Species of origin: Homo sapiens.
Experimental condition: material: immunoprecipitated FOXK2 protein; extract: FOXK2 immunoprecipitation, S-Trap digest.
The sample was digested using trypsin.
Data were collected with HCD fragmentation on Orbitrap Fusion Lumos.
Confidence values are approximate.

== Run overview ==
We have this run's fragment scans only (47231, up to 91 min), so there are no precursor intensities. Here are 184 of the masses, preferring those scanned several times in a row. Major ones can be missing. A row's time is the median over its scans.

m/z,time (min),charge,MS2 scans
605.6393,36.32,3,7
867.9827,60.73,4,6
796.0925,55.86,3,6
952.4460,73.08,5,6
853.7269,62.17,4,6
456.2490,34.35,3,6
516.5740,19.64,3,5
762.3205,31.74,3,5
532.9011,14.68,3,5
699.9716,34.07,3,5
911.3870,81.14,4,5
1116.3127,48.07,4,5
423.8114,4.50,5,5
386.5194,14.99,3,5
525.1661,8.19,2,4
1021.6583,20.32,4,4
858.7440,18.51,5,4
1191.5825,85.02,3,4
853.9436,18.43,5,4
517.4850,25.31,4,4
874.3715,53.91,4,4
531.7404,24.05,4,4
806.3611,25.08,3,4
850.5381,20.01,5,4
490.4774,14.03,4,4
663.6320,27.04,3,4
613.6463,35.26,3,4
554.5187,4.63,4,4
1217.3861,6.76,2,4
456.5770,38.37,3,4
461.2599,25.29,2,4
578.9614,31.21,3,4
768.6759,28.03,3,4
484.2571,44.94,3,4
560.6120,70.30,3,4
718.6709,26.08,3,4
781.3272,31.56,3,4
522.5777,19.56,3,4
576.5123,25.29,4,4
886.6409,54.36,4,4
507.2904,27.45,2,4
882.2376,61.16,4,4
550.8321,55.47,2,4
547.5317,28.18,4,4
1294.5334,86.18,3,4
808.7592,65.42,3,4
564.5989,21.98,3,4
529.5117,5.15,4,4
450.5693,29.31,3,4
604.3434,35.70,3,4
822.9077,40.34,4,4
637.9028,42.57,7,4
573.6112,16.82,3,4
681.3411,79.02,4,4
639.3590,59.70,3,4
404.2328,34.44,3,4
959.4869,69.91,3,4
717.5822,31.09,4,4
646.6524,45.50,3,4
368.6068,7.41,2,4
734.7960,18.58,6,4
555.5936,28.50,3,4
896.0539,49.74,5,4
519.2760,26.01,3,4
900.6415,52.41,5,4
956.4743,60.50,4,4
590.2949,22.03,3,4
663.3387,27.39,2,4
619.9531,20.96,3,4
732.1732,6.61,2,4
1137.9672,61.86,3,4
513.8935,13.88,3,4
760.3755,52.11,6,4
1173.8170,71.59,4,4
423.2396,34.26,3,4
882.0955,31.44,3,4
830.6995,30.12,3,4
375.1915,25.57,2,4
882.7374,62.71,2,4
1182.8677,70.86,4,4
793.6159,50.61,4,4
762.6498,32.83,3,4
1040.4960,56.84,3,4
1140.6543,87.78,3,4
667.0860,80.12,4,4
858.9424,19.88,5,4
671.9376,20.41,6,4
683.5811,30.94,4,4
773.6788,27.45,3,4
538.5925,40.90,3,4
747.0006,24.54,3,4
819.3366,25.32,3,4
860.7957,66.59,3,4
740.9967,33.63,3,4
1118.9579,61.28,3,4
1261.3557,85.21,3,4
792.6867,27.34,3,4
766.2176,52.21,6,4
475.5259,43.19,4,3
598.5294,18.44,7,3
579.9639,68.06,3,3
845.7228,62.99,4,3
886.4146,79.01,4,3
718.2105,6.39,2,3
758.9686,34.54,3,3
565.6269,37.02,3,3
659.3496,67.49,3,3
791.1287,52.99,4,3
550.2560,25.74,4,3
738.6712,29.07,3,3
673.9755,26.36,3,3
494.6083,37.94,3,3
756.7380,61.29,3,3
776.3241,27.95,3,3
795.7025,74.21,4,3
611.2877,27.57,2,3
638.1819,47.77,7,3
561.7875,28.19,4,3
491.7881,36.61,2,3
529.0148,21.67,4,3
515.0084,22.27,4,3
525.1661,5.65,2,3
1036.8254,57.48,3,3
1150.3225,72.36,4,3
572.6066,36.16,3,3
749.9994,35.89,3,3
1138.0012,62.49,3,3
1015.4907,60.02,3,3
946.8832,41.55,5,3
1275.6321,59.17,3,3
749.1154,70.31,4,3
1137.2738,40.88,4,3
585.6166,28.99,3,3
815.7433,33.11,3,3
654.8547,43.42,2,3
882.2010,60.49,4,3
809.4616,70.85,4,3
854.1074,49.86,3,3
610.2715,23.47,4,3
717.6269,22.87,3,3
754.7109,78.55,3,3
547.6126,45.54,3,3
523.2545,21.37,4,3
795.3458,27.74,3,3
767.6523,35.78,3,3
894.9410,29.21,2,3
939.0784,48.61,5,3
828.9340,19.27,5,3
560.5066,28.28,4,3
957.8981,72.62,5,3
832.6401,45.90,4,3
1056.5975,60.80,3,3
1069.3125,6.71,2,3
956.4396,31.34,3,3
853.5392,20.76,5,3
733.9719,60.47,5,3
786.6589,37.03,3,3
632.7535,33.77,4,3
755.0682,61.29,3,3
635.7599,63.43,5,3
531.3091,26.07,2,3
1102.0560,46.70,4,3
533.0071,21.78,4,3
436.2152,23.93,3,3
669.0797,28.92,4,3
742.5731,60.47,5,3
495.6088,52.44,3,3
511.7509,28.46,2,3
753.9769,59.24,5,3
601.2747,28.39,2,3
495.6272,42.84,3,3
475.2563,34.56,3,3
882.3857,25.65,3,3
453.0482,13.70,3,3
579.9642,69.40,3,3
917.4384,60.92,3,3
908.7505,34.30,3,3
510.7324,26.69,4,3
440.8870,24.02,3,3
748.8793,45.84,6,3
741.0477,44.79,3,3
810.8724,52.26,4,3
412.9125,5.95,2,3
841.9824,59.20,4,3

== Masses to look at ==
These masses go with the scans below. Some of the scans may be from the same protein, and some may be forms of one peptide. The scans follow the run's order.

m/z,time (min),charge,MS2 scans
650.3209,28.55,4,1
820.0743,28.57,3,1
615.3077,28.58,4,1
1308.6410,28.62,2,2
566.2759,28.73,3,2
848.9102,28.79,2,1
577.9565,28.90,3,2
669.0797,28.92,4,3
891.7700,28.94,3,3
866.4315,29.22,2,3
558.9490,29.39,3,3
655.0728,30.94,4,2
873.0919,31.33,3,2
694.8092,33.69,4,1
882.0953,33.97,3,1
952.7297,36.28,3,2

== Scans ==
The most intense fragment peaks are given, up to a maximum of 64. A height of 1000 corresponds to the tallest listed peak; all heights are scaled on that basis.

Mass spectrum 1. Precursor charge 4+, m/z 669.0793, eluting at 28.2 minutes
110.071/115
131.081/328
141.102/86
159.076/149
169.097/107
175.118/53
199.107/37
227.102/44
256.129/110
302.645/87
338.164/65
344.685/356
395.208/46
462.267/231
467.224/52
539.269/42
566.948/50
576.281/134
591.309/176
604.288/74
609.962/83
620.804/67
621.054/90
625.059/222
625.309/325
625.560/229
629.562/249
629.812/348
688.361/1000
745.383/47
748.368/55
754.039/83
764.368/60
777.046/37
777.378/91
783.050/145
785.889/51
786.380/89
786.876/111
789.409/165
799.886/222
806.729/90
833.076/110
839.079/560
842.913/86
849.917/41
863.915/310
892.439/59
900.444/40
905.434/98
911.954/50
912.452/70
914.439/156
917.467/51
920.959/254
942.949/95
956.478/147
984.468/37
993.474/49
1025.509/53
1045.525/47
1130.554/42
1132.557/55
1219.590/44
Best hit: SAPASPNHAGVLSAH[Carbamidomethyl]SSGAQTPESLSR
Confidence in the match: 70%
Source protein: Forkhead box protein K2 (FOXK2, Q01167), if the peptide is right
Assigned peaks:
mz,ion
110.071,imm(H)
131.081,a2
141.102,internal AP-CO
159.076,b2
169.097,internal AP
175.118,y1
199.107,internal TP
227.102,internal PE
256.129,b3
344.685,y6++
395.208,y7++
462.267,y4
467.224,internal PASPN
591.309,y5
629.562,y25++++
629.812,y25++++ isotope
688.361,y6
754.039,y22+++
783.050,y23+++
786.380,y15++
786.876,y15++ isotope
789.409,y7
806.729,y24+++
839.079,y25+++
842.913,y16++
900.444,y8-NH3
911.954,y18-H2O++
912.452,y18-NH3++
917.467,y8
920.959,y18++
942.949,b20++
956.478,y19++
984.468,b21-H2O++
993.474,b21++
1045.525,y10
1130.554,y22++
1132.557,y11
1219.590,y12

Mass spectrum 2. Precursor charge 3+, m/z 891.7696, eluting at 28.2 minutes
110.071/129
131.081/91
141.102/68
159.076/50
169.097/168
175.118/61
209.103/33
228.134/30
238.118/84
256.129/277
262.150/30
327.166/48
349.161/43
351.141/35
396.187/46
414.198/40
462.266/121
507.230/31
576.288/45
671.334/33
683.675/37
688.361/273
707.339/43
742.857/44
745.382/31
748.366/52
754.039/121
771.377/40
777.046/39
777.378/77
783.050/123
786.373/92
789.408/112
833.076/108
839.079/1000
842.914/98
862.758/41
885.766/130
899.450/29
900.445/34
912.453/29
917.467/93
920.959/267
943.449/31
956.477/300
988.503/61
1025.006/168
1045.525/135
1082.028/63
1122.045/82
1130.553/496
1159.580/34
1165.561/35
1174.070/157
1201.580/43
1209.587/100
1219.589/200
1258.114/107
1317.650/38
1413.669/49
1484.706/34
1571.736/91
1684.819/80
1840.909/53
Best hit: SAPASPNHAGVLSAH[Carbamidomethyl]SSGAQTPESLSR
Confidence in the match: 90%
Source protein: Forkhead box protein K2 (FOXK2, Q01167)
Assigned peaks:
mz,ion
110.071,imm(H)
131.081,a2
141.102,internal AP-CO
159.076,b2
169.097,internal AP
175.118,y1
209.103,internal HA
228.134,a3
238.118,b3-H2O
256.129,b3
262.150,y2
327.166,b4
349.161,internal PNH
396.187,b5-H2O
414.198,b5
462.266,y4
576.288,internal PNHAGV
671.334,y6-NH3
688.361,y6
707.339,y13++
742.857,y14++
771.377,b16++
786.373,y15++
789.408,y7
839.079,y25+++
842.914,y16++
862.758,y26+++
885.766,precursor-H2O+++
899.450,y8-H2O
900.445,y8-NH3
912.453,y18-NH3++
917.467,y8
920.959,y18++
956.477,y19++
988.503,y9
1025.006,y20++
1045.525,y10
1082.028,y21++
1122.045,y22-NH3++
1130.553,y22++
1165.561,y23-NH3++
1174.070,y23++
1201.580,y12-H2O
1209.587,y24++
1219.589,y12
1258.114,y25++
1413.669,y13
1484.706,y14
1571.736,y15
1684.819,y16
1840.909,y18

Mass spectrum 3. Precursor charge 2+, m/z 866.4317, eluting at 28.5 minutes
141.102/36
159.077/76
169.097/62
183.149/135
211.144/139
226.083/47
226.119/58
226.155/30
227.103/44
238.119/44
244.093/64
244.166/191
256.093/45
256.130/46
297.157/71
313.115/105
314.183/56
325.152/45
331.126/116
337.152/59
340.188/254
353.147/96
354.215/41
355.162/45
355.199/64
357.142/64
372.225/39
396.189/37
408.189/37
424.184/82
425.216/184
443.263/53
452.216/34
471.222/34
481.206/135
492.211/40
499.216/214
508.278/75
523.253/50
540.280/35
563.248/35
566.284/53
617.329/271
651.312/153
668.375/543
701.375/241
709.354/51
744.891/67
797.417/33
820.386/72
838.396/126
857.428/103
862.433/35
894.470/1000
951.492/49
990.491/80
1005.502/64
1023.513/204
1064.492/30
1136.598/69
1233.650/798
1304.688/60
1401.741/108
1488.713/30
Best hit: E[Carbamidomethyl]GSPAPLEPEPGAAQPK
Confidence in the match: 60%
Other candidates: [Carbamidomethyl]-EGSPAPLEPEPGAAQPK 10%
Source protein: Forkhead box protein K2 (FOXK2, Q01167), if the peptide is right
Assigned peaks, assuming the first:
mz,ion
141.102,internal PA-CO
159.077,a1
169.097,internal PA
183.149,internal PL-CO
211.144,internal PL
226.083,b2-H2O
226.119,internal QP
226.155,y2-H2O
227.103,internal EP
238.119,internal SPA-H2O
244.093,b2
244.166,y2
256.130,internal SPA
297.157,internal AQP
313.115,b3-H2O
331.126,b3
340.188,internal PLE
354.215,y3-H2O
355.162,internal EPGA
355.199,y3-NH3
372.225,y3
425.216,internal PGAAQ
443.263,y4
452.216,internal PEPGA
471.222,a5
481.206,b5-H2O
499.216,b5
508.278,internal PAPLE
523.253,internal PEPGAA
566.284,internal PLEPE
617.329,y12++
668.375,y7
701.375,y14++
709.354,b7
744.891,y15++
797.417,y8
820.386,b8-H2O
838.396,b8
857.428,precursor-H2O++
894.470,y9
1005.502,y10-H2O
1023.513,y10
1064.492,b10
1136.598,y11
1233.650,y12
1304.688,y13
1401.741,y14
1488.713,b15

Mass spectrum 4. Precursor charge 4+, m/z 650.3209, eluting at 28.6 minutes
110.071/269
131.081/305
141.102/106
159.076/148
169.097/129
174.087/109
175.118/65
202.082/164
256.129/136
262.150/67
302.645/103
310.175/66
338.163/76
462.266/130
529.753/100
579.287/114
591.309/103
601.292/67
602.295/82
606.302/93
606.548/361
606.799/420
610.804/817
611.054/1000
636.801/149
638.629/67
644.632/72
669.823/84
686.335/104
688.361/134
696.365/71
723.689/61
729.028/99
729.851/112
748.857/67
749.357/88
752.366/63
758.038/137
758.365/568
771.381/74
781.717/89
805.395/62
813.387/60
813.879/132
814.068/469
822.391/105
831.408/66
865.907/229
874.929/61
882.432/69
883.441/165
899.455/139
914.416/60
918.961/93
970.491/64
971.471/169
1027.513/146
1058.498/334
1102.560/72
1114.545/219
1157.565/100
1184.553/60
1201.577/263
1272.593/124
Compared with scan 2, the neutral mass is about 75.03 Da lighter. Recurring here: scan 2's b2, b3, y1, y2, y4 and y6. Moved by the same mass, divided by the ion's charge: scan 2's y10 to 970.491 (y9 here), y13++ to 669.823, y15++ to 748.857, y16++ to 805.395, y18++ to 883.441.
Best hit: SAPASPNHAGVLSAHSSGAQT[Dehydrated]PESLSR
Confidence in the match: 85%
Source protein: Forkhead box protein K2 (FOXK2, Q01167)
Assigned peaks:
mz,ion
110.071,imm(H)
131.081,a2
159.076,b2
175.118,y1
256.129,b3
262.150,y2
462.266,y4
591.309,y5
601.292,y12++
610.804,y25++++
611.054,y25++++ isotope
669.823,y13++
688.361,y6
729.028,y22+++
748.857,y15++
749.357,y15++ isotope
758.038,y23+++
781.717,y24+++
805.395,y16++
814.068,y25+++
874.929,y18-NH3++
882.432,y8-NH3
883.441,y18++
899.455,y8
918.961,y19++
970.491,y9
971.471,b11-H2O
1027.513,y10
1102.560,b12
1114.545,y11
1184.553,y12-NH3
1201.577,y12

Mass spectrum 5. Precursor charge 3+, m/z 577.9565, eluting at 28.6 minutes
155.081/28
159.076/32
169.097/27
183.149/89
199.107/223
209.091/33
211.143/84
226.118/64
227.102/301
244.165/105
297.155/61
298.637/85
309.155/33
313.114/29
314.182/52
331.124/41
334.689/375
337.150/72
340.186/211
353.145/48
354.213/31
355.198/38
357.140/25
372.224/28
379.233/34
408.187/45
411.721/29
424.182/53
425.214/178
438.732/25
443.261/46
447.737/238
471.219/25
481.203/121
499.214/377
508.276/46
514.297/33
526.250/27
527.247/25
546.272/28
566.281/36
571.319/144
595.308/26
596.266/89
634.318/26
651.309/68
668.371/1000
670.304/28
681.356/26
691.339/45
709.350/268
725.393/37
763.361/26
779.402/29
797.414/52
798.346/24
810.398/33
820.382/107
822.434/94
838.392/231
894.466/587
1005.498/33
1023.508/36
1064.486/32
Best hit: [Carbamidomethyl]-EGSPAPLEPEPGAAQPK
Confidence in the match: 70%
Other candidates: E[Carbamidomethyl]GSPAPLEPEPGAAQPK 5%
Source protein: Forkhead box protein K2 (FOXK2, Q01167), if the peptide is right
Assigned peaks, assuming the first:
mz,ion
155.081,internal PG
159.076,a1
169.097,internal PA
183.149,internal PL-CO
199.107,internal EP-CO
209.091,internal EP-H2O
211.143,internal PL
226.118,internal QP
227.102,internal EP
244.165,y2
297.155,internal AQP
313.114,b3-H2O
331.124,b3
334.689,y7++
340.186,internal PLE
354.213,y3-H2O
355.198,y3-NH3
372.224,y3
379.233,internal PAPL
425.214,internal PGAAQ
438.732,y9-H2O++
443.261,y4
447.737,y9++
471.219,a5
481.203,b5-H2O
499.214,b5
508.276,internal PAPLE
514.297,y5
566.281,internal PLEPE
571.319,y6
596.266,b6
668.371,y7
681.356,a7
691.339,b7-H2O
709.350,b7
779.402,y8-H2O
797.414,y8
810.398,a8
820.382,b8-H2O
838.392,b8
894.466,y9
1005.498,y10-H2O
1023.508,y10
1064.486,b10

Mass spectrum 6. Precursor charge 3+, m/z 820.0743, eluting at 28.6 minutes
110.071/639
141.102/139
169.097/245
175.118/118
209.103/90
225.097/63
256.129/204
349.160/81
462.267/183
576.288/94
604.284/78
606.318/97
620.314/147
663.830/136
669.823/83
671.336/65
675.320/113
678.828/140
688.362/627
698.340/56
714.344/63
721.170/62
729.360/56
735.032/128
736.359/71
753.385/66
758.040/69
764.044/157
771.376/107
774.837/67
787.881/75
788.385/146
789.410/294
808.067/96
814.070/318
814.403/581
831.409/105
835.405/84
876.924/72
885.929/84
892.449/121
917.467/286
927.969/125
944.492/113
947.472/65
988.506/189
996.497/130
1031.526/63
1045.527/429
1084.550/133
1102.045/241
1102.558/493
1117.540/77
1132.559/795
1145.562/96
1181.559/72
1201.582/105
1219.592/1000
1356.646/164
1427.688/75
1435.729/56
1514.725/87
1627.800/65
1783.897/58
Against scan 2, this peptide measures about 215.09 Da lighter. Shared peaks include scan 2's y1, y4, y6, y7, y8, y9, y10 and y12. Moved by the same mass, divided by the ion's charge: that scan's b16++ to 663.830 (b14++ here), y15 to 1356.646 (y13 here), y15++ to 678.828 (y13++ here), y24++ to 1102.045 (y22++ here).
Best hit: PASPNHAGVLSAHSSGAQTPESLSR
Confidence in the match: 99%
Source protein: Forkhead box protein K2 (FOXK2, Q01167)
Assigned peaks:
mz,ion
110.071,imm(H)
141.102,a2
169.097,b2
175.118,y1
209.103,internal HA
225.097,internal HS
256.129,b3
349.160,internal PNH
462.267,y4
576.288,a6
604.284,b6
620.314,b13++
663.830,b14++
669.823,y13-H2O++
671.336,y6-NH3
675.320,b7
678.828,y13++
688.362,y6
698.340,b15-H2O++
714.344,y14++
735.032,y22+++
764.044,y23+++
771.376,b17++
789.410,y7
814.070,precursor-H2O+++
814.403,y16++
831.409,b9
835.405,b18++
876.924,b19-H2O++
885.929,b19++
892.449,y18++
917.467,y8
927.969,y19++
944.492,b10
988.506,y9
996.497,y20++
1031.526,b11
1045.527,y10
1084.550,b12-H2O
1102.045,y22++
1102.558,b12
1132.559,y11
1145.562,y23++
1201.582,y12-H2O
1219.592,y12
1356.646,y13
1427.688,y14
1514.725,y15
1627.800,y16
1783.897,y18

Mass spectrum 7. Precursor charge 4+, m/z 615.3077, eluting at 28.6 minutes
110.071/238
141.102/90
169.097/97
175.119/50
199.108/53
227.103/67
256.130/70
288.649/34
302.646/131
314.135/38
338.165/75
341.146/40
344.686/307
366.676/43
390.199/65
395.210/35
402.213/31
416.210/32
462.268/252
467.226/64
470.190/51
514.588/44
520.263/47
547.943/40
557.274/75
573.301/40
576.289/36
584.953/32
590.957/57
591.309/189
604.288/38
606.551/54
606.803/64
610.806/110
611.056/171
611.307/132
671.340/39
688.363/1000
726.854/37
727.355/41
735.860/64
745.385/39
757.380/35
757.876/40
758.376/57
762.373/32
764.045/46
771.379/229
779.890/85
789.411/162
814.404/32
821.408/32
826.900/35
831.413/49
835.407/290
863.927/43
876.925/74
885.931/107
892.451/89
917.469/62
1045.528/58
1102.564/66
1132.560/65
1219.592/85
Same neutral mass as scan 6, at another charge and at about the same time. Recurring here: that scan's y7, y8, y10, y11, y12, y16++, y18++ and y23+++.
Best hit: PASPNHAGVLSAHSSGAQTPESLSR
Confidence in the match: 99%
Source protein: Forkhead box protein K2 (FOXK2, Q01167)
Assigned peaks:
mz,ion
110.071,imm(H)
141.102,a2
169.097,b2
175.119,y1
199.108,internal TP
227.103,internal PE
256.130,b3
302.646,b6++
314.135,internal PES
338.165,b7++
344.686,y6++
366.676,b8++
395.210,y7++
416.210,b9++
462.268,y4
467.226,b5
514.588,b17+++
557.274,b18+++
573.301,y5-H2O
576.289,a6
590.957,b19+++
591.309,y5
604.288,b6
610.806,precursor-H2O++++
611.056,precursor-NH3++++
611.307,b13-H2O++
671.340,y6-NH3
688.363,y6
726.854,b16-H2O++
727.355,b16-H2O++ isotope
735.860,b16++
762.373,b17-H2O++
764.045,y23+++
771.379,b17++
789.411,y7
814.404,y16++
826.900,b18-NH3++
831.413,b9
835.407,b18++
876.925,b19-H2O++
885.931,b19++
892.451,y18++
917.469,y8
1045.528,y10
1102.564,b12
1132.560,y11
1219.592,y12

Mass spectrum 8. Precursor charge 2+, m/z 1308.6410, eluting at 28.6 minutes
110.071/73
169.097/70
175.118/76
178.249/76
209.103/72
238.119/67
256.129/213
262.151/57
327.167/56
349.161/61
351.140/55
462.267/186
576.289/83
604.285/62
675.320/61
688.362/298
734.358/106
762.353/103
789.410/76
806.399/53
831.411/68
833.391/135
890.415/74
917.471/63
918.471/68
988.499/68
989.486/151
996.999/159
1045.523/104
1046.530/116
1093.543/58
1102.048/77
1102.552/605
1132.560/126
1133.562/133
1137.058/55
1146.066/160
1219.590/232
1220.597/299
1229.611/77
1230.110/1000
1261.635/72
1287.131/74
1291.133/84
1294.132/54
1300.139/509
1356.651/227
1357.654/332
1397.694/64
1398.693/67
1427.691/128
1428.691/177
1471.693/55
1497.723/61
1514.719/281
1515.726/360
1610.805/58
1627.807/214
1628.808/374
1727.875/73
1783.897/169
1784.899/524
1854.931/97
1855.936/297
Compared with scan 2, this peptide measures about 57.02 Da lighter. Recurring here: scan 2's y2, y4, y6, y7, y8, y9, y10 and y12. Moved by the same mass: scan 2's y13 to 1356.651, y14 to 1427.691, y15 to 1514.719, y16 to 1627.807, y18 to 1783.897.
Best hit: SAPASPNHAGVLSAHSSGAQTPESLSR
Confidence in the match: 99%
Source protein: Forkhead box protein K2 (FOXK2, Q01167)
Assigned peaks:
mz,ion
110.071,imm(H)
169.097,internal AP
175.118,y1
209.103,internal HA
238.119,b3-H2O
256.129,b3
262.151,y2
327.167,b4
349.161,internal PNH
462.267,y4
576.289,internal PNHAGV
604.285,internal PASPNH
688.362,y6
734.358,b16-NH3++
762.353,b8
789.410,y7
833.391,b9
890.415,b10
917.471,y8
918.471,y8 isotope
988.499,y9
989.486,b11
1045.523,y10
1046.530,y10 isotope
1093.543,y22-NH3++
1102.048,y22++
1132.560,y11
1133.562,y11 isotope
1137.058,y23-NH3++
1219.590,y12
1220.597,y25-H2O++
1229.611,y25++
1300.139,precursor-NH3++
1356.651,y13
1357.654,y13 isotope
1397.694,b15
1398.693,b15 isotope
1427.691,y14
1428.691,y14 isotope
1514.719,y15
1515.726,y15 isotope
1627.807,y16
1628.808,y16 isotope
1783.897,y18
1854.931,y19

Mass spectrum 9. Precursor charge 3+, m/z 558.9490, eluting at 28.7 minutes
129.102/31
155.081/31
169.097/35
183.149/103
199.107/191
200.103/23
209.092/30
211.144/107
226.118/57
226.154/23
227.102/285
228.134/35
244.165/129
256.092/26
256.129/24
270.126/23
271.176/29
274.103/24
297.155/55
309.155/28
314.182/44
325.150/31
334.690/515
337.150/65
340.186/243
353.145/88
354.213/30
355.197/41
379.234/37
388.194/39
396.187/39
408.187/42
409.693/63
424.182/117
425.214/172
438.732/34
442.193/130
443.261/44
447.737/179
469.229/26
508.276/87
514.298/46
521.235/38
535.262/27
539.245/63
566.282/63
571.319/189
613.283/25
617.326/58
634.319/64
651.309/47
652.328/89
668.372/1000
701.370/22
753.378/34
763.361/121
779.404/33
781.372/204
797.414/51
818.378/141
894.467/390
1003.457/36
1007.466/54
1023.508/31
Best hit: EGSPAPLEPEPGAAQPK
Confidence in the match: 99%
Source protein: Forkhead box protein K2 (FOXK2, Q01167)
Assigned peaks:
mz,ion
129.102,y1-H2O
155.081,internal PG
169.097,internal PA
183.149,internal PL-CO
199.107,internal EP-CO
200.103,internal AQ
209.092,internal EP-H2O
211.144,internal PL
226.118,internal QP
226.154,y2-H2O
227.102,internal EP
244.165,y2
256.092,b3-H2O
256.129,internal SPA
274.103,b3
297.155,internal AQP
334.690,y7++
340.186,internal PLE
353.145,b4-H2O
354.213,y3-H2O
355.197,y3-NH3
379.234,internal PAPL
424.182,b5-H2O
425.214,internal PGAAQ
438.732,y9-H2O++
442.193,b5
443.261,y4
447.737,y9++
469.229,internal LEPE
508.276,internal PAPLE
514.298,y5
521.235,b6-H2O
539.245,b6
566.282,internal PLEPE
571.319,y6
617.326,y12++
634.319,b7-H2O
652.328,b7
668.372,y7
701.370,y14++
753.378,a8
763.361,b8-H2O
779.404,y8-H2O
781.372,b8
797.414,y8
894.467,y9
1007.466,b10
1023.508,y10

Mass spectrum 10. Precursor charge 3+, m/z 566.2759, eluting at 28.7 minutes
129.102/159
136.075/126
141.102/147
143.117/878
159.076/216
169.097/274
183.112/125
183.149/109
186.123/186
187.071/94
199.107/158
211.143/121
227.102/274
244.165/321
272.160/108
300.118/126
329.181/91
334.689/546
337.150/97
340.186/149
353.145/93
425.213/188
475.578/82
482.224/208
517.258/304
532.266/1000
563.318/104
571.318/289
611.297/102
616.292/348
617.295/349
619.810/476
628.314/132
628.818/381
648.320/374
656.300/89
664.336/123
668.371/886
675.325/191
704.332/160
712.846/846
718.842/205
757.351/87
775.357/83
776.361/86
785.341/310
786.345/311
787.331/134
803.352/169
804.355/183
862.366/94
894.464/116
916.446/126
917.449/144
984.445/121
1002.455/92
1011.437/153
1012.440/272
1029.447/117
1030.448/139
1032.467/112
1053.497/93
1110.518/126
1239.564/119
Best hit: EGSPAPLEPEPGAAQPK, carrying a sodium ion in place of a proton (+21.982 Da) at an undetermined site
Confidence in the match: 40%
Source protein: Forkhead box protein K2 (FOXK2, Q01167), if the peptide is right
Assigned peaks:
mz,ion
129.102,y1-H2O
159.076,a2
187.071,b2
244.165,y2
334.689,y7++
353.145,b4-H2O
425.213,internal PGAAQ
571.318,y6
628.314,y12++
668.371,y7
775.357,a8
785.341,b8-H2O
786.345,b8-H2O isotope
803.352,b8
894.464,y9
1011.437,b10-H2O
1029.447,b10
1030.448,b10 isotope

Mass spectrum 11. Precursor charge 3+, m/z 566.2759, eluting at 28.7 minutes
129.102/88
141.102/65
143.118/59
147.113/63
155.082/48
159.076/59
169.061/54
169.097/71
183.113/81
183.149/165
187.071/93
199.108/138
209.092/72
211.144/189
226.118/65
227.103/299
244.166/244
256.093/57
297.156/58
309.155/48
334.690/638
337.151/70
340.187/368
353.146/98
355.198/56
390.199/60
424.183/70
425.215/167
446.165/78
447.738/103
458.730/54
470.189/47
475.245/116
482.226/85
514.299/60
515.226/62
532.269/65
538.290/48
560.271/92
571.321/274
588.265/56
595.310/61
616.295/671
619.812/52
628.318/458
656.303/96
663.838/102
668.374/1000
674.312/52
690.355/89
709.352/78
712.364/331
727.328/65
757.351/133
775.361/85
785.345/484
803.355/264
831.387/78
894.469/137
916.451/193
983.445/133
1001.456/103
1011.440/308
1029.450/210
Relative to scan 9, the neutral mass is about 21.98 Da heavier. Shared peaks include scan 9's y2, y5, y6, y7, y7++, y9 and y9++. Shifted by that mass, divided by the ion's charge: that scan's b8 to 803.355, b10 to 1029.450, y12++ to 628.318, y14++ to 712.364.
Best hit: EGSPAPLEPEPGAAQPK + a sodium ion in place of a proton (+21.982 Da) (site open)
Confidence in the match: 90%
Source protein: Forkhead box protein K2 (FOXK2, Q01167)
Assigned peaks:
mz,ion
129.102,y1-H2O
141.102,internal PA-CO
147.113,y1
155.082,internal PG
159.076,a2
169.061,b2-H2O
169.097,internal PA
183.149,internal PL-CO
187.071,b2
199.108,internal PE-CO
209.092,internal PE-H2O
211.144,internal PL
226.118,internal QP
227.103,internal PE
244.166,y2
256.093,b3-H2O
297.156,internal AQP
334.690,y7++
353.146,b4-H2O
355.198,y3-NH3
424.183,b5-H2O
425.215,internal PGAAQ
447.738,y9++
475.245,y14+++
514.299,y5
560.271,precursor-H2O+++
571.321,y6
588.265,internal PLE[Cation:Na]PE
619.812,y12-NH3++
628.318,y12++
663.838,y13++
668.374,y7
712.364,y14++
775.361,a8
785.345,b8-H2O
803.355,b8
894.469,y9
1001.456,a10
1011.440,b10-H2O
1029.450,b10

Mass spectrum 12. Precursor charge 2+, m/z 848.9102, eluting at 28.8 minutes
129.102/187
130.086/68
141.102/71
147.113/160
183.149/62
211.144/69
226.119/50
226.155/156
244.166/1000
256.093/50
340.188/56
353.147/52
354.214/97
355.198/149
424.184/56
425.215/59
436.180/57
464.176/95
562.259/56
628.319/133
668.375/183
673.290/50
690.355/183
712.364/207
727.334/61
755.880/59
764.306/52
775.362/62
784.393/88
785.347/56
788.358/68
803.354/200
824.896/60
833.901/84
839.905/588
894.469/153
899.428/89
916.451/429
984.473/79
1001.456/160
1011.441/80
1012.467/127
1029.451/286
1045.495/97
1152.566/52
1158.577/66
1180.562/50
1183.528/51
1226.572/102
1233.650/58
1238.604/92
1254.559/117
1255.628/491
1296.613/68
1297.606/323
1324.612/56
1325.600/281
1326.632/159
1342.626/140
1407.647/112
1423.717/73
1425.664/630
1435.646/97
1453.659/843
Same neutral mass as scan 11, at another charge and at about the same time. Recurring here: that scan's b8, b10, y1, y2, y7, y9, y12++ and y14++.
Best hit: EGSPAPLEPEPGAAQPK and a sodium ion in place of a proton (+21.982 Da), position not fixed by the fragments
Confidence in the match: 90%
Source protein: Forkhead box protein K2 (FOXK2, Q01167)
Assigned peaks:
mz,ion
129.102,y1-H2O
130.086,y1-NH3
147.113,y1
183.149,internal PL-CO
211.144,internal PL
226.119,internal QP
226.155,y2-H2O
244.166,y2
256.093,b3-H2O
353.147,b4-H2O
354.214,y3-H2O
355.198,y3-NH3
424.184,b5-H2O
425.215,internal PGAAQ
628.319,y12++
668.375,y7
712.364,y14++
755.880,y15++
775.362,a8
784.393,y16++
785.347,b8-H2O
803.354,b8
839.905,precursor-H2O++
894.469,y9
1001.456,a10
1011.441,b10-H2O
1029.451,b10
1045.495,y10
1158.577,y11
1183.528,b12
1226.572,a13
1238.604,y12-NH3
1254.559,b13
1255.628,y12
1297.606,a14
1325.600,b14
1423.717,y14
1425.664,a15
1435.646,b15-H2O
1453.659,b15

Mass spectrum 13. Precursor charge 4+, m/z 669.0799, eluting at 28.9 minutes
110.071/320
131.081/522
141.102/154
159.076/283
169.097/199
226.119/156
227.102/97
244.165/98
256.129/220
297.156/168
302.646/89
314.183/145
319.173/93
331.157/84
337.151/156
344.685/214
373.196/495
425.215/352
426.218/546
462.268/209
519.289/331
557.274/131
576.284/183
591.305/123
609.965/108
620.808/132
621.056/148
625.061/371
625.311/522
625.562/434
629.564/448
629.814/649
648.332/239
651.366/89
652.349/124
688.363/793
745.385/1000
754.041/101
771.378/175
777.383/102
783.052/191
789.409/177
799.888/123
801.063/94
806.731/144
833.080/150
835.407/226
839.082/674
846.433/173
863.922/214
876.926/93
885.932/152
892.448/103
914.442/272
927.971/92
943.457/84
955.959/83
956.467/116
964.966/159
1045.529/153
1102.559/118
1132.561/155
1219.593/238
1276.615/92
Best hit: SAPASPNH[Carbamidomethyl]AGVLSAHSSGAQTPESLSR
Confidence in the match: 35%
Other candidates: SAPASPNHAGVLSAH[Carbamidomethyl]SSGAQTPESLSR 20%; SAPASPNHAGVLSAHSSGAQTPE[Carbamidomethyl]SLSR 10%
Source protein: Forkhead box protein K2 (FOXK2, Q01167), if the peptide is right
Assigned peaks, assuming the first:
mz,ion
110.071,imm(H)
131.081,a2
159.076,b2
256.129,b3
344.685,y6++
462.268,y4
591.305,y5
629.564,y25++++
629.814,y25++++ isotope
688.363,y6
754.041,y22+++
771.378,b16++
783.052,y23+++
789.409,y7
806.731,y24+++
839.082,y25+++
892.448,y18++
927.971,y19++
1045.529,y10
1132.561,y11
1219.593,y12

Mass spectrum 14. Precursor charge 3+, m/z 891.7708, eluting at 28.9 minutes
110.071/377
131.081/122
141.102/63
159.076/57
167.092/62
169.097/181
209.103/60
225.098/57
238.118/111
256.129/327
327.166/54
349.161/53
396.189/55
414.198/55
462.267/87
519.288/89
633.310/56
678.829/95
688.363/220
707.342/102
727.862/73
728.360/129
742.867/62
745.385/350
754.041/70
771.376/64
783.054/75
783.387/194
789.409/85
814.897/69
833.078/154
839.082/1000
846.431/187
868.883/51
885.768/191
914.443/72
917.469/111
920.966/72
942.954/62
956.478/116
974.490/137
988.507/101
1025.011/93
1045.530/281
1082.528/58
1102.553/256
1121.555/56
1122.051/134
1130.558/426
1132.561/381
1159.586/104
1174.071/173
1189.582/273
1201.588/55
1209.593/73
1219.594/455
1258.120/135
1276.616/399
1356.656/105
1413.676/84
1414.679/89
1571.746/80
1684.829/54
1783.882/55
Best hit: no peptide assigned

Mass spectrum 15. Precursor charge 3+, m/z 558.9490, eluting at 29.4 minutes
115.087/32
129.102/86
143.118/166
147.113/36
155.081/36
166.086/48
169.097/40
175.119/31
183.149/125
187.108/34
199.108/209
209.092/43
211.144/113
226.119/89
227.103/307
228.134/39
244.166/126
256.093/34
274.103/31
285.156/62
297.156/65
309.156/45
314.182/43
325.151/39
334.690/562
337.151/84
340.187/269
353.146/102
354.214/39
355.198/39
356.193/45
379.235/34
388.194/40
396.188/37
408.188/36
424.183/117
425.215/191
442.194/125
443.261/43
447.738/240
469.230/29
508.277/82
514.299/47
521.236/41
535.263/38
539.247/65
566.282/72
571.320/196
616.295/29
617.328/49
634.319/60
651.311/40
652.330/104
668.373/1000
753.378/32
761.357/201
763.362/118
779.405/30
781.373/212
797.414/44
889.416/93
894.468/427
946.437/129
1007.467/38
The same precursor as scan 9. Shared peaks include scan 9's y5, y6, y7, y7++, y8, y9, y9++ and y12++.
Best hit: EGSPAPLEPEPGAAQPK
Confidence in the match: 99%
Source protein: Forkhead box protein K2 (FOXK2, Q01167)
Assigned peaks:
mz,ion
129.102,y1-H2O
147.113,y1
155.081,internal PG
169.097,internal PA
183.149,internal PL-CO
199.108,internal EP-CO
209.092,internal EP-H2O
211.144,internal PL
226.119,internal QP
227.103,internal EP
244.166,y2
256.093,b3-H2O
274.103,b3
297.156,internal AQP
334.690,y7++
340.187,internal PLE
353.146,b4-H2O
354.214,y3-H2O
355.198,y3-NH3
379.235,internal PAPL
424.183,b5-H2O
425.215,internal PGAAQ
442.194,b5
443.261,y4
447.738,y9++
469.230,internal LEPE
508.277,internal PAPLE
514.299,y5
521.236,b6-H2O
539.247,b6
566.282,internal PLEPE
571.320,y6
617.328,y12++
634.319,b7-H2O
652.330,b7
668.373,y7
753.378,a8
763.362,b8-H2O
779.405,y8-H2O
781.373,b8
797.414,y8
894.468,y9
1007.467,b10

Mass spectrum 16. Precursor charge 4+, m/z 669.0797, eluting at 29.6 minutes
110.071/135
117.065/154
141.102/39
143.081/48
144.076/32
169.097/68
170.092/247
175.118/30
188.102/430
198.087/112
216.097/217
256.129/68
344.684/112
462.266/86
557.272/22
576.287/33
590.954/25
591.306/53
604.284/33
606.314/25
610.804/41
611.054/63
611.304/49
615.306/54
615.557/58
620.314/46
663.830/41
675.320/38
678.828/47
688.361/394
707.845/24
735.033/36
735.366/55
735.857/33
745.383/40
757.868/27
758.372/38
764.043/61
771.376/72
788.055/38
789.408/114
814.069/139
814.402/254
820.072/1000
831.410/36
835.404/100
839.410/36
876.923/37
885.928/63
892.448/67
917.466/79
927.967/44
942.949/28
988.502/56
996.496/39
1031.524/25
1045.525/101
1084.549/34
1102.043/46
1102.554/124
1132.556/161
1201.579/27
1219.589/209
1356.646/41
The same neutral mass as scan 2, at another charge. A modification may sit on another residue here, which would move the fragments between the two sites. Recurring here: scan 2's y1, y4, y6, y7, y8, y9, y10 and y12.
Best hit: [Carbamidomethyl]-SAPASPNHAGVLSAHSSGAQTPESLSR
Confidence in the match: 65%
Source protein: Forkhead box protein K2 (FOXK2, Q01167), if the peptide is right
Assigned peaks:
mz,ion
110.071,imm(H)
117.065,a1
141.102,internal AP-CO
169.097,internal AP
175.118,y1
188.102,a2
198.087,b2-H2O
216.097,b2
256.129,internal PAS
344.684,y6++
462.266,y4
576.287,internal PNHAGV
591.306,y5
604.284,internal PASPNH
615.306,y25++++
615.557,y25++++ isotope
678.828,y13++
688.361,y6
735.033,y22+++
735.366,y22+++ isotope
757.868,y15++
758.372,y15++ isotope
764.043,y23+++
771.376,b16++
789.408,y7
814.402,y16++
820.072,y25+++
892.448,y18++
917.466,y8
927.967,y19++
942.949,b20++
988.502,y9
996.496,y20++
1045.525,y10
1102.043,y22++
1132.556,y11
1201.579,y12-H2O
1219.589,y12
1356.646,y13

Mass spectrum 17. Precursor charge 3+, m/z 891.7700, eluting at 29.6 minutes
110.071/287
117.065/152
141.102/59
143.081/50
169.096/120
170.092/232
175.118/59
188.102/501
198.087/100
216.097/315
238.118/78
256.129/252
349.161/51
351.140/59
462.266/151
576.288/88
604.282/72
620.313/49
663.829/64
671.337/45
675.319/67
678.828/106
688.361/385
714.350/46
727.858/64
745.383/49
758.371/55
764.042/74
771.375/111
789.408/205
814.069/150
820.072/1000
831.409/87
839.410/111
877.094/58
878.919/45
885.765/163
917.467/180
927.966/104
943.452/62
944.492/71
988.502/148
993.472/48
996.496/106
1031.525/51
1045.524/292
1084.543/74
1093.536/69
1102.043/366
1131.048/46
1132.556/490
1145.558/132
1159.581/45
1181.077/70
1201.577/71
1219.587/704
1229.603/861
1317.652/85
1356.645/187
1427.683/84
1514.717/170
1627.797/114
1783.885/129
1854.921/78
Same precursor as scan 2. A modification may sit on another residue here, which would move the fragments between the two sites. The peaks in common include scan 2's y1, y4, y6, y7, y8, y9, y10 and y12.
Best hit: [Carbamidomethyl]-SAPASPNHAGVLSAHSSGAQTPESLSR
Confidence in the match: 70%
Source protein: Forkhead box protein K2 (FOXK2, Q01167), if the peptide is right
Assigned peaks:
mz,ion
110.071,imm(H)
117.065,a1
141.102,internal AP-CO
169.096,internal AP
175.118,y1
188.102,a2
198.087,b2-H2O
216.097,b2
238.118,internal PAS-H2O
256.129,internal PAS
349.161,internal PNH
462.266,y4
576.288,internal PNHAGV
604.282,internal PASPNH
671.337,y6-NH3
678.828,y13++
688.361,y6
714.350,y14++
727.858,b15++
771.375,b16++
789.408,y7
820.072,y25+++
878.919,b19++
885.765,precursor-H2O+++
917.467,y8
927.966,y19++
988.502,y9
993.472,b21++
996.496,y20++
1045.524,y10
1093.536,y22-NH3++
1102.043,y22++
1132.556,y11
1145.558,y23++
1159.581,b12
1181.077,y24++
1201.577,y12-H2O
1219.587,y12
1229.603,y25++
1317.652,b14
1356.645,y13
1427.683,y14
1514.717,y15
1627.797,y16
1783.885,y18
1854.921,y19

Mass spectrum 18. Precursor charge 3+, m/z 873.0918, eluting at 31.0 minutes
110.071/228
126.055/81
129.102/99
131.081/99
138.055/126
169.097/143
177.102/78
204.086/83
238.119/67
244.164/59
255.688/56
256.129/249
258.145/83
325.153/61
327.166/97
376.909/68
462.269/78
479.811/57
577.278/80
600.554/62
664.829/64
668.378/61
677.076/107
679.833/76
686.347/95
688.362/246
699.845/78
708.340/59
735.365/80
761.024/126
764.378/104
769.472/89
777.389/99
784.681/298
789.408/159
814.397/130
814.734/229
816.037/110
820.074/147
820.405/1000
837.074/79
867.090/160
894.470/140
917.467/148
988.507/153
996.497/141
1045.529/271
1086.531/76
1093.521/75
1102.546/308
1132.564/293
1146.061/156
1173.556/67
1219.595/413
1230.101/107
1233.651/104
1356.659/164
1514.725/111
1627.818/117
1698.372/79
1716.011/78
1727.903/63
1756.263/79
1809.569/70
Relative to scan 8, this peptide measures about 0.99 Da heavier. Recurring here: scan 8's y8, y9, y10, y11, y12, y13, y15 and y16. Moved by the same mass, divided by the ion's charge: that scan's y22++ to 1102.546, y25++ to 1230.101.
Best hit: SAPASPN[Deamidated]HAGVLSAHSSGAQTPESLSR
Confidence in the match: 95%
Source protein: Forkhead box protein K2 (FOXK2, Q01167)
Assigned peaks:
mz,ion
110.071,imm(H)
131.081,a2
169.097,internal AP
238.119,b3-H2O
256.129,b3
327.166,b4
462.269,y4
577.278,internal PN[Deamidated]HAGV
688.362,y6
699.845,b15++
789.408,y7
814.397,y16++
820.405,y25+++
867.090,precursor-H2O+++
917.467,y8
988.507,y9
996.497,y20++
1045.529,y10
1086.531,b12-NH3
1093.521,y22-H2O++
1102.546,y22++
1132.564,y11
1146.061,y23++
1173.556,b13-NH3
1219.595,y12
1230.101,y25++
1356.659,y13
1514.725,y15
1627.818,y16

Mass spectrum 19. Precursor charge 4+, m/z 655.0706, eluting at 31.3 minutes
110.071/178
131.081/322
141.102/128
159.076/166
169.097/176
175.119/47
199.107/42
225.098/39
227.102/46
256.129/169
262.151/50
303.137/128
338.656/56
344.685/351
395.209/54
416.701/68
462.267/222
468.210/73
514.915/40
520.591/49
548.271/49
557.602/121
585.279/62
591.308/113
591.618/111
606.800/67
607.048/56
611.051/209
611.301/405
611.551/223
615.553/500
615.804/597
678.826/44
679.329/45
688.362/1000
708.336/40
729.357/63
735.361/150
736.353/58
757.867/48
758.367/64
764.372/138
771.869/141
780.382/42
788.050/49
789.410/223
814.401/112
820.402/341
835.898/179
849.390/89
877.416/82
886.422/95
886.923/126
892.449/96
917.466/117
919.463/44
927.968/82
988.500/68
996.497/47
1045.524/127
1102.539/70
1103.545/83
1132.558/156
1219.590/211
The same neutral mass as scan 18, in a different charge state and at about the same time. The peaks in common include that scan's y9, y10, y11, y12, y16++, y20++, y22++ and y25+++.
Best hit: SAPASPN[Deamidated]HAGVLSAHSSGAQTPESLSR
Confidence in the match: 95%
Source protein: Forkhead box protein K2 (FOXK2, Q01167)
Assigned peaks:
mz,ion
110.071,imm(H)
131.081,a2
141.102,internal AP-CO
159.076,b2
169.097,internal AP
175.119,y1
199.107,internal TP
225.098,internal HS
227.102,internal PE
256.129,b3
262.151,y2
344.685,y6++
395.209,y7++
462.267,y4
468.210,internal PASPN[Deamidated]
591.308,y5
615.553,y25++++
615.804,y25++++ isotope
678.826,y13++
679.329,y13++ isotope
688.362,y6
735.361,y22+++
757.867,y15++
758.367,y15++ isotope
764.372,y23+++
788.050,y24+++
789.410,y7
814.401,y16++
820.402,y25+++
892.449,y18++
917.466,y8
919.463,y19-NH3++
927.968,y19++
988.500,y9
996.497,y20++
1045.524,y10
1102.539,y22++
1103.545,b12
1132.558,y11
1219.590,y12

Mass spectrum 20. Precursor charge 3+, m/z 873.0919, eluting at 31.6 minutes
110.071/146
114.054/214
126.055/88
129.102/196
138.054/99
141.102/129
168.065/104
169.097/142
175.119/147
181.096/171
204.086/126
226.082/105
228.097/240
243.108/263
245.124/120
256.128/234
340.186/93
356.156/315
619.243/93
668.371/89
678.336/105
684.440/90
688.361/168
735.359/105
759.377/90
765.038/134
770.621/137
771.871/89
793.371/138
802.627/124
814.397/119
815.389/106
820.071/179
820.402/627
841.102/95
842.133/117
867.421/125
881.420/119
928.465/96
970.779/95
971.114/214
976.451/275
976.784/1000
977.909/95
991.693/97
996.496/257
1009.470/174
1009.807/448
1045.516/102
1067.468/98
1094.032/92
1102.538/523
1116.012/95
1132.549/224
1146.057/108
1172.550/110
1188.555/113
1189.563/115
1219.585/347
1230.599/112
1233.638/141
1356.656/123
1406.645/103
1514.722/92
Same precursor as scan 18. The peaks in common include that scan's y12, y13, y15, y16++, y20++, y22++, y23++ and y25+++.
Best hit: SAPASPN[Deamidated]HAGVLSAHSSGAQTPESLSR
Confidence in the match: 95%
Source protein: Forkhead box protein K2 (FOXK2, Q01167)
Assigned peaks:
mz,ion
110.071,imm(H)
175.119,y1
245.124,y2-NH3
256.128,b3
688.361,y6
814.397,y16++
815.389,b18++
820.402,y25+++
867.421,precursor-NH3+++
996.496,y20++
1045.516,y10
1094.032,y22-NH3++
1102.538,y22++
1132.549,y11
1146.057,y23++
1172.550,b13-H2O
1219.585,y12
1356.656,y13
1514.722,y15

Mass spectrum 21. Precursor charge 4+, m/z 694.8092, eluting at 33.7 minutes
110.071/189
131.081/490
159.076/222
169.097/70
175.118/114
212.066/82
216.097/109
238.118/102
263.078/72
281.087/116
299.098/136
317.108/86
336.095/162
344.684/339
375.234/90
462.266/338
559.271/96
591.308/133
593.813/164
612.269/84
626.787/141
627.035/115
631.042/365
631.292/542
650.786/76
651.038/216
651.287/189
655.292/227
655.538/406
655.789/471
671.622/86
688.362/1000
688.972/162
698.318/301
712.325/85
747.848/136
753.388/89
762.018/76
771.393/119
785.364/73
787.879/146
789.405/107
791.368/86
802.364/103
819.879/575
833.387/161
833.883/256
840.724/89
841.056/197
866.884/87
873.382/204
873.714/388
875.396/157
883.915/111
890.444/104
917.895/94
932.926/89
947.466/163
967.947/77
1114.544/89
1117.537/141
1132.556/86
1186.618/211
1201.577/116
Best hit: SAPASPNHAGVLS[Phospho]AHS[Phospho]SGAQTPESLSR
Confidence in the match: 30%
Other candidates: SAPASPNHAGVLS[Phospho]AHSS[Phospho]GAQTPESLSR 10%; SAPAS[Phospho]PNHAGVLSAHS[Phospho]SGAQTPESLSR 10%; SAPAS[Phospho]PNHAGVLS[Phospho]AHSSGAQTPESLSR 10%
Source protein: Forkhead box protein K2 (FOXK2, Q01167), if the peptide is right
Assigned peaks, assuming the first:
mz,ion
110.071,imm(H)
131.081,a2
159.076,b2
175.118,y1
216.097,internal SGA
238.118,b3-H2O
344.684,y6++
375.234,y3
462.266,y4
591.308,y5
655.292,y25++++
655.538,y25++++ isotope
655.789,y25++++ 2nd isotope
688.362,y6
771.393,y7-H2O
789.405,y7
833.387,b9
873.382,y25+++
873.714,y25+++ isotope
1114.544,y11-H2O
1132.556,y11
1201.577,y12-H3PO4

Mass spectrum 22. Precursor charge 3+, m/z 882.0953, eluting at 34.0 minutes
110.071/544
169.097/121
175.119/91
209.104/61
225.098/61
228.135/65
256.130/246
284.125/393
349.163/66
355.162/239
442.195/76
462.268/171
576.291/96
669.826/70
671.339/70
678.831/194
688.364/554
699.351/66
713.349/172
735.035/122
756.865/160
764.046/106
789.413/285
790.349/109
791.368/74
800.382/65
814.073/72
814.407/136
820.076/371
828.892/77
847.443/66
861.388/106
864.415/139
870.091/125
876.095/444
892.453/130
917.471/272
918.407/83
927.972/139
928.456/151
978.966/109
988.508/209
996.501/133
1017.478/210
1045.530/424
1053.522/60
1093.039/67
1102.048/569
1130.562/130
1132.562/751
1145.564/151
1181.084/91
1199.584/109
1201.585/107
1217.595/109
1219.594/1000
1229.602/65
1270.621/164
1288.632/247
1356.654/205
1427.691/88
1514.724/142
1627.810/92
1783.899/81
Relative to scan 8, the neutral mass is about 28.00 Da heavier. Shared peaks include that scan's y12, y13, y14, y15, y16, y18, y22++ and y25++. Shifted by that mass: scan 8's b3 to 284.125, b4 to 355.162, b8 to 790.349, b9 to 861.388, b10 to 918.407.
Best hit: [Formyl]-SAPASPNHAGVLSAHSSGAQTPESLSR
Confidence in the match: 80%
Source protein: Forkhead box protein K2 (FOXK2, Q01167), if the peptide is right
Assigned peaks:
mz,ion
110.071,imm(H)
169.097,internal AP
175.119,y1
209.104,internal HA
225.098,internal HS
228.135,internal AGV
256.130,a3
284.125,b3
349.163,internal PNH
355.162,b4
442.195,b5
462.268,y4
576.291,internal PNHAGV
669.826,y13-H2O++
671.339,y6-NH3
678.831,y13++
688.364,y6
713.349,b15++
756.865,b16++
789.413,y7
790.349,b8
800.382,b17++
814.407,y16++
820.076,y25+++
828.892,b18++
861.388,b9
864.415,b19++
876.095,precursor-H2O+++
892.453,y18++
917.471,y8
918.407,b10
927.972,y19++
978.966,b21++
988.508,y9
996.501,y20++
1017.478,b11
1045.530,y10
1053.522,y21++
1093.039,y22-H2O++
1102.048,y22++
1130.562,b12
1132.562,y11
1145.564,y23++
1181.084,y24++
1199.584,b13-H2O
1201.585,y12-H2O
1217.595,b13
1219.594,y12
1229.602,y25++
1270.621,b14-H2O
1288.632,b14
1356.654,y13
1427.691,y14
1514.724,y15
1627.810,y16
1783.899,y18

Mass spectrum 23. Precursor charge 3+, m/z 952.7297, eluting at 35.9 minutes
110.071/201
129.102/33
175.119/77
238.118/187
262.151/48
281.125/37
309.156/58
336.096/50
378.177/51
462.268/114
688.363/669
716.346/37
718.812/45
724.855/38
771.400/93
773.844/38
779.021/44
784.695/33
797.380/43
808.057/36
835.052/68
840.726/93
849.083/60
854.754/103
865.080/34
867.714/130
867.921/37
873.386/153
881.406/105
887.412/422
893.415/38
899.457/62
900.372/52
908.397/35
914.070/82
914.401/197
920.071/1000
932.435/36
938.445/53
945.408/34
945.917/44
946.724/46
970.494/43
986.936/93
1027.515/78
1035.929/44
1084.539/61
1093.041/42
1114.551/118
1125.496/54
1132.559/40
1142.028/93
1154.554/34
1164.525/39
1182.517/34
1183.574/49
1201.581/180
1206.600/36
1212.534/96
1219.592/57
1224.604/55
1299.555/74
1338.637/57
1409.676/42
Against scan 2, the neutral mass is about 182.88 Da heavier. Shared peaks include that scan's y1, y2, y4 and y6.
Best hit: S[Phospho]APAS[Phospho]PNHAGVLSAHSSGAQT[Phospho]PESLSR
Confidence in the match: 85%
Source protein: Forkhead box protein K2 (FOXK2, Q01167)
Assigned peaks:
mz,ion
110.071,imm(H)
175.119,y1
238.118,b3-H3PO4
262.151,y2
309.156,b4-H3PO4
336.096,b3
462.268,y4
688.363,y6
718.812,y13++
771.400,y7-H3PO4
773.844,b16-H3PO4++
873.386,y25+++
899.457,y8-H3PO4
920.071,precursor-H3PO4+++
932.435,y18++
946.724,precursor-H2O+++
970.494,y9-H3PO4
1027.515,y10-H3PO4
1035.929,b21-H3PO4++
1093.041,y22-H3PO4++
1114.551,y11-H3PO4
1125.496,y10
1142.028,y22++
1164.525,b12-H3PO4
1201.581,y12-H3PO4
1212.534,y11
1299.555,y12
1338.637,y13-H3PO4
1409.676,y14-H3PO4

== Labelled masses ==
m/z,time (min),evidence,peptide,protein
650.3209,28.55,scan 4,SAPASPNHAGVLSAHSSGAQT[Dehydrated]PESLSR,FOXK2
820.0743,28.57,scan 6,PASPNHAGVLSAHSSGAQTPESLSR,FOXK2
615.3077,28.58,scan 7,PASPNHAGVLSAHSSGAQTPESLSR,FOXK2
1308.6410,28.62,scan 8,SAPASPNHAGVLSAHSSGAQTPESLSR,FOXK2
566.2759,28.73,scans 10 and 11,"EGSPAPLEPEPGAAQPK, carrying a sodium ion in place of a proton (+21.982 Da) at an undetermined site",FOXK2
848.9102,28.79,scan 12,EGSPAPLEPEPGAAQPK with a sodium ion in place of a proton (+21.982 Da); the site is not settled,FOXK2
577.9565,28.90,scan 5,[Carbamidomethyl]-EGSPAPLEPEPGAAQPK (uncertain),"FOXK2, if the peptide is right"
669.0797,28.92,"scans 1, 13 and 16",SAPASPNHAGVLSAH[Carbamidomethyl]SSGAQTPESLSR (uncertain),"FOXK2, if the peptide is right"
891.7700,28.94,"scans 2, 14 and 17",SAPASPNHAGVLSAH[Carbamidomethyl]SSGAQTPESLSR,FOXK2
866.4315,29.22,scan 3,E[Carbamidomethyl]GSPAPLEPEPGAAQPK (uncertain),"FOXK2, if the peptide is right"
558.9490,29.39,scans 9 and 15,EGSPAPLEPEPGAAQPK,FOXK2
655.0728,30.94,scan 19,SAPASPN[Deamidated]HAGVLSAHSSGAQTPESLSR,FOXK2
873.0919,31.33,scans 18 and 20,SAPASPN[Deamidated]HAGVLSAHSSGAQTPESLSR,FOXK2
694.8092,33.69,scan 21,SAPASPNHAGVLS[Phospho]AHS[Phospho]SGAQTPESLSR (only a guess),"FOXK2, if the peptide is right"
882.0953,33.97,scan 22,[Formyl]-SAPASPNHAGVLSAHSSGAQTPESLSR (uncertain),"FOXK2, if the peptide is right"
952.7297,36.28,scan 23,S[Phospho]APAS[Phospho]PNHAGVLSAHSSGAQT[Phospho]PESLSR,FOXK2

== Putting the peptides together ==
- Scans 2, 4, 6, 7, 8, 9, 11, 12, 15, 18, 19, 20 and 23: 3 peptides of Forkhead box protein K2 (FOXK2, Q01167). These scans cover residues 369-412 of its 660 residues. Scans 1, 3, 5, 10, 13, 16, 17, 21 and 22 may belong here too.